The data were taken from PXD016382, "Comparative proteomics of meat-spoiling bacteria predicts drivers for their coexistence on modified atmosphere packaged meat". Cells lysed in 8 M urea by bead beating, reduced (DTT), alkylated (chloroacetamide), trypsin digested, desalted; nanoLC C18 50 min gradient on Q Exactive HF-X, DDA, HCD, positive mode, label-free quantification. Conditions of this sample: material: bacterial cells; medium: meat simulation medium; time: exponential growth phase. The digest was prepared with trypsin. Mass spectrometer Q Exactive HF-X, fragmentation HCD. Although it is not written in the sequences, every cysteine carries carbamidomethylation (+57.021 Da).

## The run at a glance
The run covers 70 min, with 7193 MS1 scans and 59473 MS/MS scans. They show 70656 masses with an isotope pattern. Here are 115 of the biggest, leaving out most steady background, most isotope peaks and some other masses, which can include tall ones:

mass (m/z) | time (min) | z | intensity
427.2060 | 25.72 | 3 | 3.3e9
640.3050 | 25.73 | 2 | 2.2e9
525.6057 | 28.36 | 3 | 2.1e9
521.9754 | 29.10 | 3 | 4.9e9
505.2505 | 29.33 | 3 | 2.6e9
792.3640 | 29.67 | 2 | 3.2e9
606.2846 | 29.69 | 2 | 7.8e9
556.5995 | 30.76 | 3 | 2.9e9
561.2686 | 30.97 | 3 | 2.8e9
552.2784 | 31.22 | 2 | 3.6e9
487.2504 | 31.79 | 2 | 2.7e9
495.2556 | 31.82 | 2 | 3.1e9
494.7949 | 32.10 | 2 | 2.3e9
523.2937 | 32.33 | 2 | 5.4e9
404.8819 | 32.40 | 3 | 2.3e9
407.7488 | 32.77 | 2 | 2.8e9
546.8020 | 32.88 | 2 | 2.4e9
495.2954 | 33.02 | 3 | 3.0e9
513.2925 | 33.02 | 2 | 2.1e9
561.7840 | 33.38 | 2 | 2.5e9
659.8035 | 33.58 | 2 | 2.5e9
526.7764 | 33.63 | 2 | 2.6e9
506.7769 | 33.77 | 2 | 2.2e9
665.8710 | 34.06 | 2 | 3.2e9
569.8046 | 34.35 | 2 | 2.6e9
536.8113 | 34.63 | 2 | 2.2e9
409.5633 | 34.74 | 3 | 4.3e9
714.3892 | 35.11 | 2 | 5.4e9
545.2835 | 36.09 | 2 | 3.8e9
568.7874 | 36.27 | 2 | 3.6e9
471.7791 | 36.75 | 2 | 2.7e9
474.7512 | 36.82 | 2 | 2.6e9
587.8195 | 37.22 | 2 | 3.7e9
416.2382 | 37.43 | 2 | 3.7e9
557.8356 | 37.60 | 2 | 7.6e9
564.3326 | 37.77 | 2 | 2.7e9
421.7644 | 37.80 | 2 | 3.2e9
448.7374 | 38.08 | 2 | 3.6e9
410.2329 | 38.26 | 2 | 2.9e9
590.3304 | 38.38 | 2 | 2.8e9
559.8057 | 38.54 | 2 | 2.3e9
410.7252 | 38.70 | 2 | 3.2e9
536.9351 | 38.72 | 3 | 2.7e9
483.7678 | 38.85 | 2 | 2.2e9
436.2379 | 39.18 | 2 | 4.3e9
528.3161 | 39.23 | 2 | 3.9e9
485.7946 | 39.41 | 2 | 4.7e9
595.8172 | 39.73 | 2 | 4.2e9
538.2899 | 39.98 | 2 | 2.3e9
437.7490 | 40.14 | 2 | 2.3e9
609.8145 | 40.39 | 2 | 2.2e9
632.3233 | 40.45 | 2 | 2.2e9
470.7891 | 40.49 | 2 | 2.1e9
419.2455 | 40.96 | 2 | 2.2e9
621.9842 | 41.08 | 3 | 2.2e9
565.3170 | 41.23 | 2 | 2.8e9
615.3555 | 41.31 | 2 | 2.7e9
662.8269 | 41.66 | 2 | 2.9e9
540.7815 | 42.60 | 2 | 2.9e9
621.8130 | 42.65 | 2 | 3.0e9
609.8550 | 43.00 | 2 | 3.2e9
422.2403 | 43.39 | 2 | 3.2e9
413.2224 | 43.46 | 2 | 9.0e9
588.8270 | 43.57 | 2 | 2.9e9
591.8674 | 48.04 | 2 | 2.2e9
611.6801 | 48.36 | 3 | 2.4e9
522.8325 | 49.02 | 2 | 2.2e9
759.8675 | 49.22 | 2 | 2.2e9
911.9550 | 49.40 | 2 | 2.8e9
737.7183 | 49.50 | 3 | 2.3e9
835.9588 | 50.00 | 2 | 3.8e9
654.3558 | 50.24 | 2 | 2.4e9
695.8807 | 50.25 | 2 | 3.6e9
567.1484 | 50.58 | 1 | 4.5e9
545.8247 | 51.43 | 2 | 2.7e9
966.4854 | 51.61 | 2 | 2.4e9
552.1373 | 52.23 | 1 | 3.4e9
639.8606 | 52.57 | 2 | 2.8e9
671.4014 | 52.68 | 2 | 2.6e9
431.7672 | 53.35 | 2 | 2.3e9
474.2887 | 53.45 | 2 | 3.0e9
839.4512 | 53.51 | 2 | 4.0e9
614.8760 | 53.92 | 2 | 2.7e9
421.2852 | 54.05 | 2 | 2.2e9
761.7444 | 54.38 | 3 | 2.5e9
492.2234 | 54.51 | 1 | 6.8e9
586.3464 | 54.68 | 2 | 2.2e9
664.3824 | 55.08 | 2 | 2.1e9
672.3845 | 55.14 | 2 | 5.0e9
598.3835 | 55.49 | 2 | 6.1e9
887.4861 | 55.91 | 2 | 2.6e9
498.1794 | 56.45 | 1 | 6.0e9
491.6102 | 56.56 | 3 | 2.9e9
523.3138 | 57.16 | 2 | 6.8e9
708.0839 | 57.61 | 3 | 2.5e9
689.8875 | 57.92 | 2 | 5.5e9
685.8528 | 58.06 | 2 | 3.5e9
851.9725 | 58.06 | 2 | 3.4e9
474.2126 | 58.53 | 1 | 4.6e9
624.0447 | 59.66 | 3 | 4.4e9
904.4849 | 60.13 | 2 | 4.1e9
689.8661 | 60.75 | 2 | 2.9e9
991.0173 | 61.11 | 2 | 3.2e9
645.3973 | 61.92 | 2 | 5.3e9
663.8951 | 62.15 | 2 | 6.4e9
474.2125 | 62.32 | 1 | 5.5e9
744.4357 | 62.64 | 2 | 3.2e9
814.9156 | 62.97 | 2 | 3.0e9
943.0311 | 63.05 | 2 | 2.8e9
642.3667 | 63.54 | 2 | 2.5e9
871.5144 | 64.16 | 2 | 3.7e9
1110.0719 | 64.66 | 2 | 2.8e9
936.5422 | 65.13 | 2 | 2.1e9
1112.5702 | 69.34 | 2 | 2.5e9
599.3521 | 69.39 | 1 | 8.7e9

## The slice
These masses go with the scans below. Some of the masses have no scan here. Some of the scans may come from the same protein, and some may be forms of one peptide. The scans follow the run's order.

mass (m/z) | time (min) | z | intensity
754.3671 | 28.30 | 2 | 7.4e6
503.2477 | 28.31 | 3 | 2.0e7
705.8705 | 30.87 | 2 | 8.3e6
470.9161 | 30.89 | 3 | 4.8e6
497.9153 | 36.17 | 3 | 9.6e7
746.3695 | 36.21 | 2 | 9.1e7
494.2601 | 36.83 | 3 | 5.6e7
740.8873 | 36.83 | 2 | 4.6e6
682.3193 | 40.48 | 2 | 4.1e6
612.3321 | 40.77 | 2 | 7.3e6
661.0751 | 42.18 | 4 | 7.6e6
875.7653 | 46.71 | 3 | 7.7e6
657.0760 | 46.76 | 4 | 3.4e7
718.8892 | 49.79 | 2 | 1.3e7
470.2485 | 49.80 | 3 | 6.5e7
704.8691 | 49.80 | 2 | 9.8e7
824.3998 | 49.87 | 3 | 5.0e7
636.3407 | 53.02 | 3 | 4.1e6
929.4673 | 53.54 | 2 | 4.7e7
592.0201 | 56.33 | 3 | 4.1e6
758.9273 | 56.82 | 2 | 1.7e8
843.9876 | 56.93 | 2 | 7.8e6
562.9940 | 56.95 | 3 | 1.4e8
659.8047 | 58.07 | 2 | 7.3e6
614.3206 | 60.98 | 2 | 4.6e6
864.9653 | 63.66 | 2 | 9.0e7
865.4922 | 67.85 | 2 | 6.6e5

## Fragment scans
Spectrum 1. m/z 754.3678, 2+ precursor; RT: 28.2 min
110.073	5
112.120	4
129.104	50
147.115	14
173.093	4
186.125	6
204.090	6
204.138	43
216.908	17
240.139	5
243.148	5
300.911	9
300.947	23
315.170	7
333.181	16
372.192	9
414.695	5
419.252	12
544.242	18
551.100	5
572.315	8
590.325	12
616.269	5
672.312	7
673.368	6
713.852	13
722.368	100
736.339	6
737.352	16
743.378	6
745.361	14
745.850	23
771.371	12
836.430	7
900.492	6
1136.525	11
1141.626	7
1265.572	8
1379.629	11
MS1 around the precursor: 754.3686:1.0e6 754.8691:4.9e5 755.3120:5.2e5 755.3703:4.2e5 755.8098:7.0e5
What each peak is:
y1	147.115
y2	204.138
y3	333.181
y6	590.325
y7	737.352
y8	836.430
y11	1136.525
y12	1265.572
y13	1379.629
b2	243.148
b3	372.192
b5	544.242
b6	672.312
b7	771.371
y1-18	129.104
y2-18	186.125
y3-18	315.170
y6-18	572.315
y9-64	900.492
a7	743.378
precursor-64^2	722.368
precursor-18^2	745.361
precursor-17^2	745.850
Assignment: KNEGDQVM(ox)GSLEGK (0.99)
From: GMP synthase [glutamine-hydrolyzing] (guaA, A0A5F0MV55)

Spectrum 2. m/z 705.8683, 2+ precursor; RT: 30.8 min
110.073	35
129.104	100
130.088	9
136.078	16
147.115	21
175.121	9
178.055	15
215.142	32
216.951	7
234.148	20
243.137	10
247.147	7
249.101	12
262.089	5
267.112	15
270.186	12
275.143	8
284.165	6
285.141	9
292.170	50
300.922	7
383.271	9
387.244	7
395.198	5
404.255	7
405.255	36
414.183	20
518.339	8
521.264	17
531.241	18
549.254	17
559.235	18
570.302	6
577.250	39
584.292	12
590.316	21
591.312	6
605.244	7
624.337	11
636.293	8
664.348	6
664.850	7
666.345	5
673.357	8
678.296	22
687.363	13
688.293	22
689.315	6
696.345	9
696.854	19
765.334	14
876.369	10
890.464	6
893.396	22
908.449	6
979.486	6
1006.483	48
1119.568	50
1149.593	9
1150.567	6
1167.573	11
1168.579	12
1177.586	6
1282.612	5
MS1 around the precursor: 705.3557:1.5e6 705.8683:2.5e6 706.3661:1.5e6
What each peak is:
y1	147.115
y2	234.148
y5	521.264
y6	636.293
y7	765.334
y8	893.396
y9	1006.483
y10	1119.568
y11^2	624.337
b2	292.170
b3	405.255
b4	518.339
b7	890.464
b10	1177.586
y1-18	129.104
y1-17	130.088
y8-17	876.369
b2-17	275.143
b3-18	387.244
a10	1149.593
immonium Y	136.078
Assignment: YKIIQEDGTESK (0.99)
From: YfhO family protein (MX635_12985, A0AAW8RI40)

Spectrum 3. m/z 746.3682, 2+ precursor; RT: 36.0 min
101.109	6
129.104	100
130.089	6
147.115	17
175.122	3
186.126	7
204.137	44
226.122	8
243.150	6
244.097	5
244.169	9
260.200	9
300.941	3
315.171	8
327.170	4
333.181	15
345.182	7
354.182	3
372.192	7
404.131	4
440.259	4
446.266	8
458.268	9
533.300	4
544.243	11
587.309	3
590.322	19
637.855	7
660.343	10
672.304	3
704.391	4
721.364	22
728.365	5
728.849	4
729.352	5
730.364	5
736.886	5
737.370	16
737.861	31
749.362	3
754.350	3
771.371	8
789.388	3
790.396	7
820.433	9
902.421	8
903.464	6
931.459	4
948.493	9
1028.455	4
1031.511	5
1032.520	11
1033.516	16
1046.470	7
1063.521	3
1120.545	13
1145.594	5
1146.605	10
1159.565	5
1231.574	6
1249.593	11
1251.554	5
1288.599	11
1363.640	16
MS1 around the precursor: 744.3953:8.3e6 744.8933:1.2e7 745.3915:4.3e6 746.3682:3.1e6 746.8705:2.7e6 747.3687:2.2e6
Compared with scan 1, the neutral mass is about 16.00 Da lighter. The peaks in common include that scan's b3, b5, b6, b7, y1, y2, y3 and y6. Moved by the same mass: scan 1's y7 to 721.364, y8 to 820.433, y11 to 1120.545, y12 to 1249.593, y13 to 1363.640.
What each peak is:
y1	147.115
y2	204.137
y3	333.181
y4	446.266
y5	533.300
y6	590.322
y7	721.364
y8	820.433
y9	948.493
y10	1063.521
y11	1120.545
y12	1249.593
y13	1363.640
b2	243.150
b3	372.192
b5	544.243
b6	672.304
b7	771.371
b8	902.421
b10	1046.470
b11	1159.565
b12	1288.599
y1-18	129.104
y1-17	130.089
y2-18	186.126
y3-18	315.171
y9-17	931.459
y12-18	1231.574
b2-17	226.122
b3-18	354.182
b7-17	754.350
b10-18	1028.455
a1	101.109
precursor-18^2	737.370
precursor-17^2	737.861
int(NE)	244.097
Assignment: KNEGDQVMGSLEGK (0.99)
From: GMP synthase [glutamine-hydrolyzing] (guaA, A0A5F0MV55)
Another precursor seems to contribute: TDKIEIDNNADLK, charge 2, m/z 744.89; its peaks: y2 260.200, b3 345.182, b4 458.268, b5 587.309, y7 789.388, y9 1031.511

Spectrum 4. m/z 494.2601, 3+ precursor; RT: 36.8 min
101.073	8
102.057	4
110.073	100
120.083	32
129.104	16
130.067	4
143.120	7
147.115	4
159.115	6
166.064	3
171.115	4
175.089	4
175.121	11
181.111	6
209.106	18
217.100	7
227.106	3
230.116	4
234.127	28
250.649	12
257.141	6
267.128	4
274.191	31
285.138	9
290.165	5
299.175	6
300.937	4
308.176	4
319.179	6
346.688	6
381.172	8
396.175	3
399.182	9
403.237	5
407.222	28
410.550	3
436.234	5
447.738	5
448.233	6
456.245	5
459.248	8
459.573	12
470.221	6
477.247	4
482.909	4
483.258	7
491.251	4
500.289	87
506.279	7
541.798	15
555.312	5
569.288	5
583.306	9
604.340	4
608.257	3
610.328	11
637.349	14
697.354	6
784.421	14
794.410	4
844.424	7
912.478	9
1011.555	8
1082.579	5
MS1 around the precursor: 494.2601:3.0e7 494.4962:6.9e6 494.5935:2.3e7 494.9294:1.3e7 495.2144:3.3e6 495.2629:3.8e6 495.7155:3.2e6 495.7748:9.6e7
What each peak is:
y1	175.121
y2	274.191
y3	403.237
y4	500.289
y4^2	250.649
y5	637.349
y5^2	319.179
y6	784.421
y7	912.478
y8	1011.555
y8^2	506.279
y9	1082.579
y9^2	541.798
y10^2	610.328
y10^3	407.222
y11^3	456.245
b3	399.182
b4	470.221
b5	569.288
b6	697.354
b7	844.424
y4-17	483.258
y7-18^2	447.738
y7-17^2	448.233
b3-18	381.172
a2	234.127
int(AV-28)	143.120
int(AV)	171.115
int(HA-28)	181.111
int(HA)	209.106
int(PE)	227.106
int(FH-28)	257.141
int(FH)	285.138
int(AVQ)	299.175
int(HAV)	308.176
int(HAVQ)	436.234
immonium Q	101.073
immonium E	102.057
immonium H	110.073
immonium F	120.083
Assignment: NFHAVQFHPEVR (0.99)
From: GMP synthase [glutamine-hydrolyzing] (guaA, A0A5F0MV55)

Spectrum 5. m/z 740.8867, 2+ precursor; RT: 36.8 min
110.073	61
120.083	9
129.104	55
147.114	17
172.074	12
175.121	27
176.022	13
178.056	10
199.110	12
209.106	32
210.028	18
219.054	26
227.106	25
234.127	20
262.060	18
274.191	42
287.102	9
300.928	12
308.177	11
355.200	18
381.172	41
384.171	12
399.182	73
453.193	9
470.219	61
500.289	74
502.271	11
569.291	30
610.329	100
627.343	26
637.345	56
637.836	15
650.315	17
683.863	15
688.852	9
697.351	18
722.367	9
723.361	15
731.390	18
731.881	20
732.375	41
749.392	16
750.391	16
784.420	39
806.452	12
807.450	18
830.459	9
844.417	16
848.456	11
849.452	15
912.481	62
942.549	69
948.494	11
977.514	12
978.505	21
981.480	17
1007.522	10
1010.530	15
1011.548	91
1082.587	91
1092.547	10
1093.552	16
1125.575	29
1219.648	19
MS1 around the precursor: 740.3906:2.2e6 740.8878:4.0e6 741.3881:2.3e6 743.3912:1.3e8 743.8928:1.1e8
Same neutral mass as scan 4, at another charge and at about the same time. Recurring here: scan 4's y2, y4, y5, y6, y7, y8, y9 and y10^2.
What each peak is:
y1	175.121
y2	274.191
y4	500.289
y5	637.345
y6	784.420
y7	912.481
y8	1011.548
y9	1082.587
y10	1219.648
y10^2	610.329
y11^2	683.863
b3	399.182
b4	470.219
b5	569.291
b6	697.351
b7	844.417
b8	981.480
b3-18	381.172
b4-17	453.193
a2	234.127
precursor-18^2	731.881
precursor-17^2	732.375
int(PE-28)	199.110
int(HA)	209.106
int(PE)	227.106
int(HAV)	308.177
immonium H	110.073
immonium F	120.083
Assignment: NFHAVQFHPEVR (0.99)
From: GMP synthase [glutamine-hydrolyzing] (guaA, A0A5F0MV55)

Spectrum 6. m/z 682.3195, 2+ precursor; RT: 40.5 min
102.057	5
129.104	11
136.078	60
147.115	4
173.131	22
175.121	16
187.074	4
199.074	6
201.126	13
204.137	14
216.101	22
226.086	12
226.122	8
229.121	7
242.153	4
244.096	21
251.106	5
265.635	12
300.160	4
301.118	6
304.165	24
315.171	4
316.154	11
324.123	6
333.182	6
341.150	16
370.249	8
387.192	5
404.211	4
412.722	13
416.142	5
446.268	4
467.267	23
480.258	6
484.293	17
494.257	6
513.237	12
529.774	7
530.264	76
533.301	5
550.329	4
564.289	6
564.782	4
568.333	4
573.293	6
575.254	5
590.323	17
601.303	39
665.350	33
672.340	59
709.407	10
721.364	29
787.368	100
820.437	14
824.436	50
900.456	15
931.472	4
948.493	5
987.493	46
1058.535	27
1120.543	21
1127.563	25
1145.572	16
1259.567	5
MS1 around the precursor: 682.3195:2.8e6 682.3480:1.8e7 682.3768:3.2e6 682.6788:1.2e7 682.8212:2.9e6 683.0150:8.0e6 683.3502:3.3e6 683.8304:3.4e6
Compared with scan 3, this peptide measures about 128.10 Da lighter. Recurring here: scan 3's y3, y4, y5, y6, y7, y8, y9 and y11. Moved by the same mass: scan 3's b3 to 244.096 (b2 here), b5 to 416.142 (b4 here).
What each peak is:
y1	147.115
y2	204.137
y3	333.182
y4	446.268
y5	533.301
y6	590.323
y7	721.364
y8	820.437
y9	948.493
y11	1120.543
b2	244.096
b3	301.118
b4	416.142
y1-18	129.104
y3-18	315.171
y3-17	316.154
y6-17	573.293
y9-17	931.472
b2-18	226.086
a2	216.101
immonium E	102.057
Assignment: NEGDQVMGSLEGK (0.99)
From: GMP synthase [glutamine-hydrolyzing] (guaA, A0A5F0MV55)

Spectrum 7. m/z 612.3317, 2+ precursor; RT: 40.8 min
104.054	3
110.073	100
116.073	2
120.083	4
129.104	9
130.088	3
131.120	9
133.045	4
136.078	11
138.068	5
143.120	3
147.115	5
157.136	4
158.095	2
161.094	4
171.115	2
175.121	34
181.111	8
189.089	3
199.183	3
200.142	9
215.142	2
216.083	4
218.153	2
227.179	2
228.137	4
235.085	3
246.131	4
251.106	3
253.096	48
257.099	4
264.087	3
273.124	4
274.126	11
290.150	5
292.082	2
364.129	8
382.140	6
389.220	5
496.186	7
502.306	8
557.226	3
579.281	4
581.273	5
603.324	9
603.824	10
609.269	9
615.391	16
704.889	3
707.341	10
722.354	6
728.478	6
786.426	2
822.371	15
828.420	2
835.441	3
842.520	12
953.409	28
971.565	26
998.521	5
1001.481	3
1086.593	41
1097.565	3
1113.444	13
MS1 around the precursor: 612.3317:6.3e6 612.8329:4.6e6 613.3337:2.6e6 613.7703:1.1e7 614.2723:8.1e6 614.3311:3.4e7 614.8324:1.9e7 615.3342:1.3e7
What each peak is:
y1	175.121
y2	290.150
y3	389.220
y4	502.306
y5	615.391
y6	728.478
y7	842.520
y8	971.565
y9	1086.593
b2	253.096
b3	382.140
b4	496.186
b5	609.269
b6	722.354
b7	835.441
y1-17	158.095
y2-17	273.124
b2-18	235.085
b3-18	364.129
a5	581.273
precursor-18^2	603.324
int(IL-28)	199.183
int(NI-28)	200.142
int(IL)	227.179
int(NI)	228.137
immonium H	110.073
precursor-18^2 M+1	603.824
Assignment: HDENILLVDR (0.99)
From: a variant or close relative of YfhO family protein (MX635_12985, A0AAW8RI40)

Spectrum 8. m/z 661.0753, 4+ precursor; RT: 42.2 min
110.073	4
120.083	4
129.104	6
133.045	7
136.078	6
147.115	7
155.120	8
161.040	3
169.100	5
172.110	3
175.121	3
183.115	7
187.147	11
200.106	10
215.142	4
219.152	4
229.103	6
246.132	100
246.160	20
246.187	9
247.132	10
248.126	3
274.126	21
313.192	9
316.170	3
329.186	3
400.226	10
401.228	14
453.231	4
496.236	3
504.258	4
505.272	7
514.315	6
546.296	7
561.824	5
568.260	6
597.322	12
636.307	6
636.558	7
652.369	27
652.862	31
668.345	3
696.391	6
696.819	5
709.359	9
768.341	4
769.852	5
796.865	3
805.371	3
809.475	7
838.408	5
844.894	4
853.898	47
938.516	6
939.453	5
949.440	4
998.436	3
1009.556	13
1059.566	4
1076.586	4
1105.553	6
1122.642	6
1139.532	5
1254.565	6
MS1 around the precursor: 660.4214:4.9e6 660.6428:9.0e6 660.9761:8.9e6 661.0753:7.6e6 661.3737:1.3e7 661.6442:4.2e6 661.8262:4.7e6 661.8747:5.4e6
What each peak is:
y1	175.121
y4	505.272
y5	668.345
y17^2	949.440
y7-64	838.408
immonium H	110.073
immonium F	120.083
immonium Y	136.078
Assignment: VPEGFTISATSAHCPIASM(ox)YDSKR (0.60) / something else (0.40)
From: GMP synthase [glutamine-hydrolyzing] (guaA, A0A5F0MV55), if the peptide is right

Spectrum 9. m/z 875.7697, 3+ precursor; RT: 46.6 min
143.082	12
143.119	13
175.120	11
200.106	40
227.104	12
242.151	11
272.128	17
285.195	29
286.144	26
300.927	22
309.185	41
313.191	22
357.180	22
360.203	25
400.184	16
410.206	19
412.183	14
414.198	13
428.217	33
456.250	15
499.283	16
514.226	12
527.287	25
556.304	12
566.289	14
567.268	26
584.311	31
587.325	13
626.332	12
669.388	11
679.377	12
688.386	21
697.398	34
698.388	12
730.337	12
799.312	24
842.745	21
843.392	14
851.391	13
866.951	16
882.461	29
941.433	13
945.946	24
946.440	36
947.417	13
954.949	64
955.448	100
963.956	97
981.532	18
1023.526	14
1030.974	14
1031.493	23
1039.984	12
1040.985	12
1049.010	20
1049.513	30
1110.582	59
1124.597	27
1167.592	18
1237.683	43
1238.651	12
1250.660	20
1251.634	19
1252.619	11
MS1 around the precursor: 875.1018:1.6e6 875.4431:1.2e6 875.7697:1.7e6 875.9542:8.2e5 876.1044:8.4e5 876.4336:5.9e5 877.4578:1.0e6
What each peak is:
y1	175.120
y10	1167.592
y17^2	941.433
y19-17^2	1039.984
Assignment: VPEGFTISATSAHCPIASMYDSKR (0.60) / something else (0.40)
From: GMP synthase [glutamine-hydrolyzing] (guaA, A0A5F0MV55), if the peptide is right

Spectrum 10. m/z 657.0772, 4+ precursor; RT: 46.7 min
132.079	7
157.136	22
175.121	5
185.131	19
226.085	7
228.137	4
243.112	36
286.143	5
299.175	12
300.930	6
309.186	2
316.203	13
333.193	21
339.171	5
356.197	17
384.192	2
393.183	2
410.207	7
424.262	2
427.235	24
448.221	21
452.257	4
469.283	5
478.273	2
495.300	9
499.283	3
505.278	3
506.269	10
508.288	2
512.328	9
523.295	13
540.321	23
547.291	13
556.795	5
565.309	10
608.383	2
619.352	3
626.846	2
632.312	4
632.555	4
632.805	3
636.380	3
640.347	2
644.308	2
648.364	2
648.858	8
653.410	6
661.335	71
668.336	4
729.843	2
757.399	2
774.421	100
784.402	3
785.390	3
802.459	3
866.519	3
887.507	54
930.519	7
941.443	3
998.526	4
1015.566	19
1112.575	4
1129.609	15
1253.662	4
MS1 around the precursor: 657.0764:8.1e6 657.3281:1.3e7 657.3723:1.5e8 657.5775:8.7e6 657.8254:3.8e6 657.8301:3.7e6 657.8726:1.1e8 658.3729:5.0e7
What each peak is:
y1	175.121
y4	505.278
y5	668.336
y17^2	941.443
b14^2	729.843
Assignment: VPEGFTISATSAHCPIASMYDSKR (0.60) / something else (0.40)
From: GMP synthase [glutamine-hydrolyzing] (guaA, A0A5F0MV55), if the peptide is right
Another precursor seems to contribute: ALNQLINVDGTR, charge 2, m/z 657.37; its peaks: b2 185.131, b3 299.175, y3 333.193, b4 427.235, y4 448.221, b5 540.321, y5 547.291, y6 661.335, y7 774.421, b8 866.519, y8 887.507, y9 1015.566, y10 1129.609

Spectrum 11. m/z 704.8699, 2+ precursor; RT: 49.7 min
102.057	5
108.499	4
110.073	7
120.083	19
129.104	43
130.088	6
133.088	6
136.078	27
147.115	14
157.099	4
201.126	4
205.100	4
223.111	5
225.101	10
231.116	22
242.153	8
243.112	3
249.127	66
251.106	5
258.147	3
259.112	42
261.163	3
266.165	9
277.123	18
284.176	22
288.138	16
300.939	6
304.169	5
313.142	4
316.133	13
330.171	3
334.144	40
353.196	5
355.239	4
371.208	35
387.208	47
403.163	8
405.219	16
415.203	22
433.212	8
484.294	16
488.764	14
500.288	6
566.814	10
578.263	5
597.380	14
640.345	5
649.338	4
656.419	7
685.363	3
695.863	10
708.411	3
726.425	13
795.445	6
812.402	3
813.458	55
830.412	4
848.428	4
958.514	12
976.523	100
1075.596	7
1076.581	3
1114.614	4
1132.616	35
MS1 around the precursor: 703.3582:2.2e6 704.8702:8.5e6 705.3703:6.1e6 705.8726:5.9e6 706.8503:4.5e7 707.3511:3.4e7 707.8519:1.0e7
What each peak is:
y1	147.115
y2	284.176
y3	371.208
y4	484.294
y5	597.380
y6	726.425
y7	813.458
y8	976.523
y8^2	488.764
y9	1075.596
y10	1132.616
y10^2	566.814
y11^2	640.345
b2	277.123
b3	334.144
b4	433.212
y1-18	129.104
y1-17	130.088
y2-18	266.165
y3-18	353.196
y6-18	708.411
y7-18	795.445
y8-18	958.514
y10-18	1114.614
b2-18	259.112
b3-18	316.133
b4-18	415.203
b5-18	578.263
a1	102.057
a2	249.127
a4	405.219
precursor-18^2	695.863
int(GV)	157.099
int(LS)	201.126
int(FG)	205.100
int(YS-28)	223.111
int(SH)	225.101
int(YS)	251.106
int(FGV)	304.169
int(SEL)	330.171
immonium H	110.073
immonium F	120.083
immonium Y	136.078
Assignment: EFGVYSELLSHK (0.99)
From: GMP synthase [glutamine-hydrolyzing] (guaA, A0A5F0MV55)

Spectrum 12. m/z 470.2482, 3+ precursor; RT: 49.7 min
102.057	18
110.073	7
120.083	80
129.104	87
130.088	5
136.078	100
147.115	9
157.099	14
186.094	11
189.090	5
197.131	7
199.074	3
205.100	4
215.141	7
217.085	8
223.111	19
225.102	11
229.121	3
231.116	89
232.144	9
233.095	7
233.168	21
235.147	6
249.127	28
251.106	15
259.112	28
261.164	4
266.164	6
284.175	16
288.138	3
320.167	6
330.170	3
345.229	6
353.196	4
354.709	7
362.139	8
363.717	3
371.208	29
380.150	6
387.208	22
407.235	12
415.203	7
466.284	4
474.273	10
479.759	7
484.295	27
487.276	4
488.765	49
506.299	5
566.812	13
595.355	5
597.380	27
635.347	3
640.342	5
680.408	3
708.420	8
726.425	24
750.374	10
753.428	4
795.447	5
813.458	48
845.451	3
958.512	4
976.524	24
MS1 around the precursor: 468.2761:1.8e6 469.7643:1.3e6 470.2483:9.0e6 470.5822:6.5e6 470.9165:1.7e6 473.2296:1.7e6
Same neutral mass as scan 11, at another charge and at about the same time. Recurring here: that scan's y4, y5, y6, y7, y8, y8^2, y10^2 and y11^2.
What each peak is:
y1	147.115
y2	284.175
y3	371.208
y4	484.295
y5	597.380
y6	726.425
y6^2	363.717
y7	813.458
y7^2	407.235
y8	976.524
y8^2	488.765
y10^2	566.812
y11^2	640.342
y1-18	129.104
y1-17	130.088
y2-18	266.164
y3-18	353.196
y4-18	466.284
y6-18	708.420
y6-18^2	354.709
y7-18	795.447
y8-18	958.512
y8-18^2	479.759
b2-18	259.112
b4-18	415.203
a1	102.057
a2	249.127
int(GV)	157.099
int(SE-28)	189.090
int(SE-18)	199.074
int(FG)	205.100
int(SE)	217.085
int(YS-28)	223.111
int(SH)	225.102
int(YS-18)	233.095
int(YS)	251.106
int(GVY)	320.167
int(SEL)	330.170
int(YSE-18)	362.139
int(YSE)	380.150
immonium H	110.073
immonium F	120.083
immonium Y	136.078
Assignment: EFGVYSELLSHK (0.99)
From: GMP synthase [glutamine-hydrolyzing] (guaA, A0A5F0MV55)

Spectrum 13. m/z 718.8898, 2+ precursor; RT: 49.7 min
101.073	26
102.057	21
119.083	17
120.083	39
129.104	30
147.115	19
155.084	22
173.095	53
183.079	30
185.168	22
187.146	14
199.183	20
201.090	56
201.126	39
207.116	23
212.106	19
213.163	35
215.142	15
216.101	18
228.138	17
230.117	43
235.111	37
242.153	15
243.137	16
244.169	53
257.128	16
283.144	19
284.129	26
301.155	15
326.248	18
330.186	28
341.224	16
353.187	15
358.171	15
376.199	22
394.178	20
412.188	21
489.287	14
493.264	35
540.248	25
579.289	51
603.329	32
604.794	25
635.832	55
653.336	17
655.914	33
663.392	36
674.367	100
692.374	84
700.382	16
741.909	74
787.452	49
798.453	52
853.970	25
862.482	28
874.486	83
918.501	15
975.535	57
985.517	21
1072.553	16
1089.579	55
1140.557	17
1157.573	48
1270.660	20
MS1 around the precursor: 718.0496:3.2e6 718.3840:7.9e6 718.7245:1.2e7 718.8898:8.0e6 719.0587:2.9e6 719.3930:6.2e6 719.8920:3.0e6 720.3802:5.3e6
What each peak is:
y3	376.199
y4	489.287
y5	603.329
y6	674.367
y7	787.452
y8	874.486
y9	975.535
y10	1089.579
b2	235.111
y10-17	1072.553
b3-18	330.186
a2	207.116
immonium F	120.083
Assignment: FSLNTSIANINSR (0.99)
From: YfhO family protein (MX635_12985, A0AAW8RI40)

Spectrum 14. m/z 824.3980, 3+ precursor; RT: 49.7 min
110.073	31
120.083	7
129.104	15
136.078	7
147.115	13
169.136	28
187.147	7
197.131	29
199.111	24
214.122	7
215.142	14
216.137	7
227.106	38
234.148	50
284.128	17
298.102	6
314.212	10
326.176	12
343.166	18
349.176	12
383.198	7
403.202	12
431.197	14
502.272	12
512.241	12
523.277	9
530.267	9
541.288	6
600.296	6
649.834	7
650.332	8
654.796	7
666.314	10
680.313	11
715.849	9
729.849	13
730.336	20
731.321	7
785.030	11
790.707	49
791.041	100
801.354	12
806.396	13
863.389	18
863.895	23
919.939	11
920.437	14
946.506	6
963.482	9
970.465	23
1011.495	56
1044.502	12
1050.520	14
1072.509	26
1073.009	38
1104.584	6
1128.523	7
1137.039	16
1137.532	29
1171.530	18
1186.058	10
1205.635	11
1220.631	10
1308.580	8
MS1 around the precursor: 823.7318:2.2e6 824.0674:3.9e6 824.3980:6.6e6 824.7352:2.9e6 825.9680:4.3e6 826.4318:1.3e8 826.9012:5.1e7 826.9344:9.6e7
What each peak is:
y1	147.115
y2	234.148
y3	349.176
y4	512.241
y7	801.354
y9	1011.495
y10	1171.530
y11	1308.580
y11^2	654.796
y16^2	863.389
y17^2	919.939
y18^2	970.465
y20^2	1072.509
y21^2	1137.039
y22^3	790.707
b2	197.131
b3	326.176
b4	383.198
b5	530.267
b13^2	649.834
b14^2	729.849
y1-18	129.104
y2-18	216.137
y21-17^2	1128.523
a2	169.136
a5	502.272
int(PEG)	284.128
int(PEGF)	431.197
immonium H	110.073
immonium F	120.083
immonium Y	136.078
b13^2 M+1	650.332
y22^3 M+1	791.041
y16^2 M+1	863.895
y17^2 M+1	920.437
y20^2 M+1	1073.009
y21^2 M+1	1137.532
Assignment: VPEGFTISATSAHCPIASMYDSK picked at isotope +2 (0.99)
From: GMP synthase [glutamine-hydrolyzing] (guaA, A0A5F0MV55)

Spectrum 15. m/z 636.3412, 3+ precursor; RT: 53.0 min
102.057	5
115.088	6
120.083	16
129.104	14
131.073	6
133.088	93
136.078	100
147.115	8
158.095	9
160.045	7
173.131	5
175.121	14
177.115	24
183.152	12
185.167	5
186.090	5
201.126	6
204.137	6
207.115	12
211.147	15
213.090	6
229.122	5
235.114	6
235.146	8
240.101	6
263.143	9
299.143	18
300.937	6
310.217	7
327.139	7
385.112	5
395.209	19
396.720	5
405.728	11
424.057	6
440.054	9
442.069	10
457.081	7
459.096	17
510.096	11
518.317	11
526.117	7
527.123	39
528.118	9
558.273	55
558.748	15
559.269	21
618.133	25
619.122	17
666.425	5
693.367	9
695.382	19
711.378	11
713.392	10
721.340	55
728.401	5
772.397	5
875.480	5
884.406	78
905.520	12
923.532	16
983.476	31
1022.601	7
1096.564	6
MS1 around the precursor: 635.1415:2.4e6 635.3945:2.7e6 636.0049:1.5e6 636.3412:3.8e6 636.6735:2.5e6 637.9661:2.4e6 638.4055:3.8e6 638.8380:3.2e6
What each peak is:
y1	175.121
y3	395.209
y4	558.273
y5	721.340
y6	884.406
y7	983.476
y8	1096.564
b6	713.392
b7^2	405.728
b8	923.532
b9	1022.601
y1-17	158.095
b2-18	240.101
b6-18	695.382
b7-18^2	396.720
b8-18	905.520
a1	102.057
int(PL-28)	183.152
int(ID-28)	201.126
int(PL)	211.147
int(ID)	229.122
int(VY-28)	235.146
int(VY)	263.143
int(YY-28)	299.143
int(VPL)	310.217
int(YY)	327.139
immonium Y	136.078
Assignment: EQKIDVPLVYYYGYR picked at isotope +1 (0.99)
From: YfhO family protein (MX635_12985, A0AAW8RI40)

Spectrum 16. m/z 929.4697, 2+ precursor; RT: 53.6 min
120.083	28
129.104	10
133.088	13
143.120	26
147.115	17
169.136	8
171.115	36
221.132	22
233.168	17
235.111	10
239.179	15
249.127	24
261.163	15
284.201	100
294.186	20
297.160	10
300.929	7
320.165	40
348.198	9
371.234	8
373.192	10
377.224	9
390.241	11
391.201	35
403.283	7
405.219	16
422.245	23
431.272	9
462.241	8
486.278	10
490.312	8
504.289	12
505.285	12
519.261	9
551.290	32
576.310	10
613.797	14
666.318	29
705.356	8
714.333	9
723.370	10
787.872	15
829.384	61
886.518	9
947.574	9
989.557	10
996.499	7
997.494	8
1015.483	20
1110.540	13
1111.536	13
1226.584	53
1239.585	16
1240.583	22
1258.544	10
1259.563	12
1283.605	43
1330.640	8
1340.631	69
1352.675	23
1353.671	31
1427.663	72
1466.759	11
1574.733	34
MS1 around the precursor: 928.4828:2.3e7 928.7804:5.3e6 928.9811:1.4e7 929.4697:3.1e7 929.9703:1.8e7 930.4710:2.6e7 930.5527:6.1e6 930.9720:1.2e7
What each peak is:
y1	147.115
y2	294.186
y4	422.245
y5	551.290
y6	666.318
y7	829.384
y9	1015.483
y11	1226.584
y11^2	613.797
y12	1283.605
y13	1340.631
y14	1427.663
y14^2	714.333
y15	1574.733
y15^2	787.872
b2	171.115
b3	284.201
b4	431.272
y1-18	129.104
y3-17	348.198
y4-17	405.219
a2	143.120
int(IF-28)	233.168
int(FS)	235.111
int(IF)	261.163
immonium F	120.083
Assignment: GIIFSGGPNSVYDEGAFK (0.99)
From: GMP synthase [glutamine-hydrolyzing] (guaA, A0A5F0MV55)
Another precursor seems to contribute: TFAAILENYQQADGSVK, charge 2, m/z 927.98; its peaks: b2 249.127, b3 320.165, y4 390.241, b4 391.201, b5 504.289, y6 576.310

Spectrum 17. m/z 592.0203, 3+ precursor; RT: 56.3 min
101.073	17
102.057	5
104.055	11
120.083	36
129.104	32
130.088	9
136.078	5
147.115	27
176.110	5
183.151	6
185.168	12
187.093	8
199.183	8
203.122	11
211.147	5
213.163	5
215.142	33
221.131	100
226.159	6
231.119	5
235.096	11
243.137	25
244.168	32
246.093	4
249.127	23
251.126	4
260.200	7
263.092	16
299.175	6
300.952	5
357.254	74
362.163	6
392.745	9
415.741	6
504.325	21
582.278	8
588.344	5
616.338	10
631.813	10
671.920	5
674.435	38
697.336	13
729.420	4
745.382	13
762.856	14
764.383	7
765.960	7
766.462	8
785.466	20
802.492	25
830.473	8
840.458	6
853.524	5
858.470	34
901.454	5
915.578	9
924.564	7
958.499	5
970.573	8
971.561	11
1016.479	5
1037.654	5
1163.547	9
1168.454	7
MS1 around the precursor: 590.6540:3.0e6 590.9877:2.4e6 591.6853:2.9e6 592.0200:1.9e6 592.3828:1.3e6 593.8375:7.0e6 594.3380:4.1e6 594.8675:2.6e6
What each peak is:
y1	147.115
y2	260.200
y3	357.254
y4	504.325
y6	674.435
y7	802.492
y8	915.578
y12^2	671.920
y14^2	765.960
y15^2	830.473
b2	243.137
b7	745.382
b8	858.470
b9	971.561
y1-18	129.104
y1-17	130.088
y7-17	785.466
b8-18	840.458
a2	215.142
int(PL-28)	183.151
int(PL)	211.147
int(IQG)	299.175
immonium Q	101.073
immonium E	102.057
immonium F	120.083
y14^2 M+1	766.462
Assignment: IESTKDALIQGIFPLK picked at isotope +1 (0.99)
From: YfhO family protein (MX635_12985, A0AAW8RI40)

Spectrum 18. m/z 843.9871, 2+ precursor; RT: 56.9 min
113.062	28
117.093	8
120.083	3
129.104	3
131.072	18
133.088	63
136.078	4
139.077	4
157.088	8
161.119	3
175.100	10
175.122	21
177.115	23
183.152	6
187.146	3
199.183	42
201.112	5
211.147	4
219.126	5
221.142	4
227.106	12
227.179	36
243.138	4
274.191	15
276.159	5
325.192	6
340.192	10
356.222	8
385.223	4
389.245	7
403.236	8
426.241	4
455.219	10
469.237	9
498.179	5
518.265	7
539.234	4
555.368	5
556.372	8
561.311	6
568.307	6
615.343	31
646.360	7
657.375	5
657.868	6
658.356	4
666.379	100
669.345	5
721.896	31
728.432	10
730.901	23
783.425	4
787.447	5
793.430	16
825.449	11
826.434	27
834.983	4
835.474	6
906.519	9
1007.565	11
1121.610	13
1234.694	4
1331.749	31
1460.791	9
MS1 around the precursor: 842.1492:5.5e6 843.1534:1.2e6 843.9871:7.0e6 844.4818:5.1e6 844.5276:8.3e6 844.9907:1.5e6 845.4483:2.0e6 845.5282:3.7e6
What each peak is:
y1	175.122
y2	274.191
y3	403.236
y4	518.265
y5	646.360
y6	793.430
y7	906.519
y8	1007.565
y9	1121.610
y9^2	561.311
y10	1234.694
y11	1331.749
y11^2	666.379
y12	1460.791
y12^2	730.901
y13^2	787.447
b2	227.179
b3	356.222
y3-18	385.223
y11-18^2	657.375
y11-17^2	657.868
y12-18^2	721.896
a2	199.183
precursor-18^2	834.983
precursor-17^2	835.474
int(PL-28)	183.152
int(PL)	211.147
int(EP)	227.106
int(IE)	243.138
int(PLN)	325.192
int(IEP)	340.192
int(PLNT)	426.241
immonium F	120.083
Assignment: LIEPLNTLFKDEVR (0.99)
From: GMP synthase [glutamine-hydrolyzing] (guaA, A0A5F0MV55)

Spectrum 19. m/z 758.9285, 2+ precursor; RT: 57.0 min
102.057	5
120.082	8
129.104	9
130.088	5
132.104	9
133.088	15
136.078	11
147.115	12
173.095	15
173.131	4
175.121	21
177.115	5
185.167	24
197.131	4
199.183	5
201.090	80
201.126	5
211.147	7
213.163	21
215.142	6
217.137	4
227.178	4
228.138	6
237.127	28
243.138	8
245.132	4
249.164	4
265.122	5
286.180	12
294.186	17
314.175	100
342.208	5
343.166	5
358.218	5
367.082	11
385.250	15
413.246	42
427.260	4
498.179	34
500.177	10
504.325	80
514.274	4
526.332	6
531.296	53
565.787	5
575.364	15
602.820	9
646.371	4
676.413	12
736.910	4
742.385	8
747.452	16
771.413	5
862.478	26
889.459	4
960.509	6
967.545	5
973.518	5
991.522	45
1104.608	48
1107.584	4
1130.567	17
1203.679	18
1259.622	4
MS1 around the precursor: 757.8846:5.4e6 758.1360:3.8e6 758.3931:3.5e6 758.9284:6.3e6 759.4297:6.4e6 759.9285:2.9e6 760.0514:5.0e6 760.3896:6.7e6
What each peak is:
y1	147.115
y2	294.186
y4	504.325
y5	575.364
y6	676.413
y7	747.452
y8	862.478
y9	991.522
y10	1104.608
y11	1203.679
b2	201.090
b3	314.175
b4	413.246
b5	526.332
y1-18	129.104
y1-17	130.088
y9-18	973.518
a2	173.095
a3	286.180
a4	385.250
int(IV-28)	185.167
int(PL)	211.147
int(IV)	213.163
int(EI-28)	215.142
int(EI)	243.138
int(EIV)	342.208
int(PLF)	358.218
immonium E	102.057
immonium F	120.082
Assignment: AEIVIEDATAPLFK (0.99)
From: GMP synthase [glutamine-hydrolyzing] (guaA, A0A5F0MV55)

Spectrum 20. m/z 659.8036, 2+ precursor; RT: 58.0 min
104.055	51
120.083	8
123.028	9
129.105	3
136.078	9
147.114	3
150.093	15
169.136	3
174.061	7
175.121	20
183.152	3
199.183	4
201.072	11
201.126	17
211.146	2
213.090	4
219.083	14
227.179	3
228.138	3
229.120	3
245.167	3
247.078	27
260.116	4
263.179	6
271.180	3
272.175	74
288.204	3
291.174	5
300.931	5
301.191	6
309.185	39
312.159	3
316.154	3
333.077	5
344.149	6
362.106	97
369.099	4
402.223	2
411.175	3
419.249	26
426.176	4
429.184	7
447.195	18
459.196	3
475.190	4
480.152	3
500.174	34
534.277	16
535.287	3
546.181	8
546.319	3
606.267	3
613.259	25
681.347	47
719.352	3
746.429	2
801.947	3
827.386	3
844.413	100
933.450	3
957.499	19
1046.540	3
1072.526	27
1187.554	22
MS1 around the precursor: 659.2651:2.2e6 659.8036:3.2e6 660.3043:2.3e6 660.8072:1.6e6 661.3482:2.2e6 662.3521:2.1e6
What each peak is:
y1	175.121
y2	288.204
y3	419.249
y4	534.277
y5	681.347
y6	844.413
y7	957.499
y8	1072.526
y9	1187.554
b2	247.078
b3	362.106
b4	475.190
y2-17	271.180
y3-17	402.223
y6-17	827.386
a2	219.083
a4	447.195
int(DI-28)	201.126
int(DI)	229.120
int(DDI)	344.149
immonium M	104.055
immonium F	120.083
immonium Y	136.078
Assignment: MDDIYFDMLR (0.99)
From: YfhO family protein (MX635_12985, A0AAW8RI40)

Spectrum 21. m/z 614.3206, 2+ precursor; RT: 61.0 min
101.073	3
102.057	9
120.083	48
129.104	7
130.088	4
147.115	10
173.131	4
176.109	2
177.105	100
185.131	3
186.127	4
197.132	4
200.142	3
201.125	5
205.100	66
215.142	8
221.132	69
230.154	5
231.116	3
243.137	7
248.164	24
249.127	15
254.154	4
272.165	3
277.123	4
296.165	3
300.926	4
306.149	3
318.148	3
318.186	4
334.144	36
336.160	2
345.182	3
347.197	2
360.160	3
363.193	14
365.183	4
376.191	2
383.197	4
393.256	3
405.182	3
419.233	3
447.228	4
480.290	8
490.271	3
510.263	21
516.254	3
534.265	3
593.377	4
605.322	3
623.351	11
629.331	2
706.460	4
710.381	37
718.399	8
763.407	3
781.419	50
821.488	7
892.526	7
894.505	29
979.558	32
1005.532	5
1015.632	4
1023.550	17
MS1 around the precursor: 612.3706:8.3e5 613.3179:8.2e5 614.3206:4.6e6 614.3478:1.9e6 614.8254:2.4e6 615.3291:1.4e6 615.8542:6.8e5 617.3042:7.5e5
What each peak is:
y1	147.115
y2	248.164
y3	363.193
y4	510.263
y5	623.351
y6	710.381
y7	781.419
y8	894.505
y9	1023.550
b2	205.100
b3	334.144
b4	447.228
y1-18	129.104
y1-17	130.088
y2-18	230.154
y3-18	345.182
y7-18	763.407
y9-18	1005.532
a2	177.105
a3	306.149
a4	419.233
precursor-18^2	605.322
int(SL-28)	173.131
int(LA)	185.131
int(SL)	201.125
int(EL-28)	215.142
int(EL)	243.137
int(LAS-18)	254.154
int(LAS)	272.165
int(FE)	277.123
int(LFD)	376.191
immonium E	102.057
immonium F	120.083
Assignment: GFELASLFDTK (0.90)
From: YfhO family protein (MX635_12985, A0AAW8RI40)
Another precursor seems to contribute: TFSADLLSFVK, charge 2, m/z 614.34; its peaks: b2 249.127, b3 336.160, y3 393.256, y4 480.290, y5 593.377, y6 706.460, y7 821.488, y8 892.526, y9 979.558

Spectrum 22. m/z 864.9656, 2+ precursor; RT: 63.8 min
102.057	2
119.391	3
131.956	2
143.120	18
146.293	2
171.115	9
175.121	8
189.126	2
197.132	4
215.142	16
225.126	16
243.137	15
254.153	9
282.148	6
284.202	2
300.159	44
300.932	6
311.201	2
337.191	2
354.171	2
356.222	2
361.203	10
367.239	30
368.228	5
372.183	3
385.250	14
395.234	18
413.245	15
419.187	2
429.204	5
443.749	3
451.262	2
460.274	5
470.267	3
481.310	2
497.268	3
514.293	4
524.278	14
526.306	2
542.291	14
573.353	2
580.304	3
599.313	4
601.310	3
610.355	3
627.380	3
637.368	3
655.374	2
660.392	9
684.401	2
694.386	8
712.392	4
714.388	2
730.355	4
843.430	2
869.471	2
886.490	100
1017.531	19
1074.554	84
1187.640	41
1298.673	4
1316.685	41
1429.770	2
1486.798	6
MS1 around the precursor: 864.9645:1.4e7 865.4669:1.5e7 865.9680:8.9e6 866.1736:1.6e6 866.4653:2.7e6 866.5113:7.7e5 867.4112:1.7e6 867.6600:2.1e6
What each peak is:
y1	175.121
y2	361.203
y3	460.274
y4	573.353
y5	660.392
y7	886.490
y7^2	443.749
y8	1017.531
y9	1074.554
y10	1187.640
y11	1316.685
y12	1429.770
y13	1486.798
b2	243.137
b3	300.159
b4	413.245
b5	542.291
b6	655.374
b7	712.392
y7-17	869.471
y11-18	1298.673
b2-18	225.126
b3-18	282.148
b4-18	395.234
b5-18	524.278
b6-18	637.368
b7-18	694.386
a1	102.057
a2	215.142
a4	385.250
a5	514.293
a6	627.380
a7	684.401
int(LG-28)	143.120
int(LG)	171.115
int(LGI)	284.202
int(IEL)	356.222
Assignment: ELGIELGMPESLVWR (0.99)
From: GMP synthase [glutamine-hydrolyzing] (guaA, A0A5F0MV55)

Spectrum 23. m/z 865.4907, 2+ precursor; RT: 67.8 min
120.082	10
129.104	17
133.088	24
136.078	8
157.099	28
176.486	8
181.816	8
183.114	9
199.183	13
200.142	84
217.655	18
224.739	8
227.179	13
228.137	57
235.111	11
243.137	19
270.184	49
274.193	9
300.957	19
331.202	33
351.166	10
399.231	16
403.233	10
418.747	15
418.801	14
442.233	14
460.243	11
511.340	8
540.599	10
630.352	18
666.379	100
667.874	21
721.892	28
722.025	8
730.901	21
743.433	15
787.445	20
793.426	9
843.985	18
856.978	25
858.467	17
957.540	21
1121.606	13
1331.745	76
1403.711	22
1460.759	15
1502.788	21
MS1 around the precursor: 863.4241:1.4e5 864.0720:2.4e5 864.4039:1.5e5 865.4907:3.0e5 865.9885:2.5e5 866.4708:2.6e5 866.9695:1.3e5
Relative to scan 18, the neutral mass is about 43.01 Da heavier. Recurring here: that scan's y2, y3, y6, y9, y11, y11^2, y12^2 and y13^2. Moved by the same mass: that scan's b2 to 270.184, b3 to 399.231.
What each peak is:
y2	274.193
y3	403.233
y6	793.426
y9	1121.606
y11	1331.745
y11^2	666.379
y12^2	730.901
y13^2	787.445
b1	157.099
b2	270.184
b3	399.231
y12-18^2	721.892
a1	129.104
precursor-17^2	856.978
int(LN-28)	200.142
int(LN)	228.137
int(IE)	243.137
immonium F	120.082
Assignment: (carb)-LIEPLNTLFKDEVR (0.85) / something else (0.15)
From: GMP synthase [glutamine-hydrolyzing] (guaA, A0A5F0MV55)

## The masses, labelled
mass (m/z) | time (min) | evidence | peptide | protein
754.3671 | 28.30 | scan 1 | KNEGDQVM(ox)GSLEGK | guaA
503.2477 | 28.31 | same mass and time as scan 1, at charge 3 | KNEGDQVM(ox)GSLEGK | guaA
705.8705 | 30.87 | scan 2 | YKIIQEDGTESK | YfhO family protein (A0AAW8RI40)
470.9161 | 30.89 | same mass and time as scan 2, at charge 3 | YKIIQEDGTESK | YfhO family protein (A0AAW8RI40)
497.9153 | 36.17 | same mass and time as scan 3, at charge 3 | KNEGDQVMGSLEGK | guaA
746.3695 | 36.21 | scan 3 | KNEGDQVMGSLEGK | guaA
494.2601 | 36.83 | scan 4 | NFHAVQFHPEVR | guaA
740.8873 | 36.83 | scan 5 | NFHAVQFHPEVR | guaA
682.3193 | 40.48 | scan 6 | NEGDQVMGSLEGK | guaA
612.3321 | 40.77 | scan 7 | HDENILLVDR | a variant or close relative of YfhO family protein (A0AAW8RI40)
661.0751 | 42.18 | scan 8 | VPEGFTISATSAHCPIASM(ox)YDSKR (uncertain) | guaA, if the peptide is right
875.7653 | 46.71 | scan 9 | VPEGFTISATSAHCPIASMYDSKR (uncertain) | guaA, if the peptide is right
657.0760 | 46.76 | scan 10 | VPEGFTISATSAHCPIASMYDSKR (uncertain) | guaA, if the peptide is right
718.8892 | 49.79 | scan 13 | FSLNTSIANINSR | YfhO family protein (A0AAW8RI40)
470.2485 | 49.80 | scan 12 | EFGVYSELLSHK | guaA
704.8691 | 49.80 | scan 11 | EFGVYSELLSHK | guaA
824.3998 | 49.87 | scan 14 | VPEGFTISATSAHCPIASMYDSK picked at isotope +2 | guaA
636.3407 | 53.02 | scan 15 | EQKIDVPLVYYYGYR picked at isotope +1 | YfhO family protein (A0AAW8RI40)
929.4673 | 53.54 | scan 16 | GIIFSGGPNSVYDEGAFK | guaA
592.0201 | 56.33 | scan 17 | IESTKDALIQGIFPLK picked at isotope +1 | YfhO family protein (A0AAW8RI40)
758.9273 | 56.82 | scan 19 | AEIVIEDATAPLFK | guaA
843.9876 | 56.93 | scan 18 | LIEPLNTLFKDEVR | guaA
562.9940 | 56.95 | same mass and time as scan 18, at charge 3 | LIEPLNTLFKDEVR | guaA
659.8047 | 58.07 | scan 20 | MDDIYFDMLR | YfhO family protein (A0AAW8RI40)
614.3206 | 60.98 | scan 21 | GFELASLFDTK | YfhO family protein (A0AAW8RI40)
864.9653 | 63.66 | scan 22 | ELGIELGMPESLVWR | guaA
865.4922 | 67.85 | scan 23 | (carb)-LIEPLNTLFKDEVR | guaA

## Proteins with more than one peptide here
- Scans 1, 3, 4, 5, 6, 11, 12, 14, 16, 18, 19, 22 and 23: 9 peptides of GMP synthase [glutamine-hydrolyzing] (guaA, A0A5F0MV55). These scans cover residues 26-37, 50-67, 108-121, 140-162, 164-175, 257-270 and 359-387 of its 512 residues. Scans 8, 9 and 10 may belong here too.
- Scans 2, 7, 13, 15, 17, 20 and 21: 7 peptides of YfhO family protein (MX635_12985, A0AAW8RI40) or of its close relatives.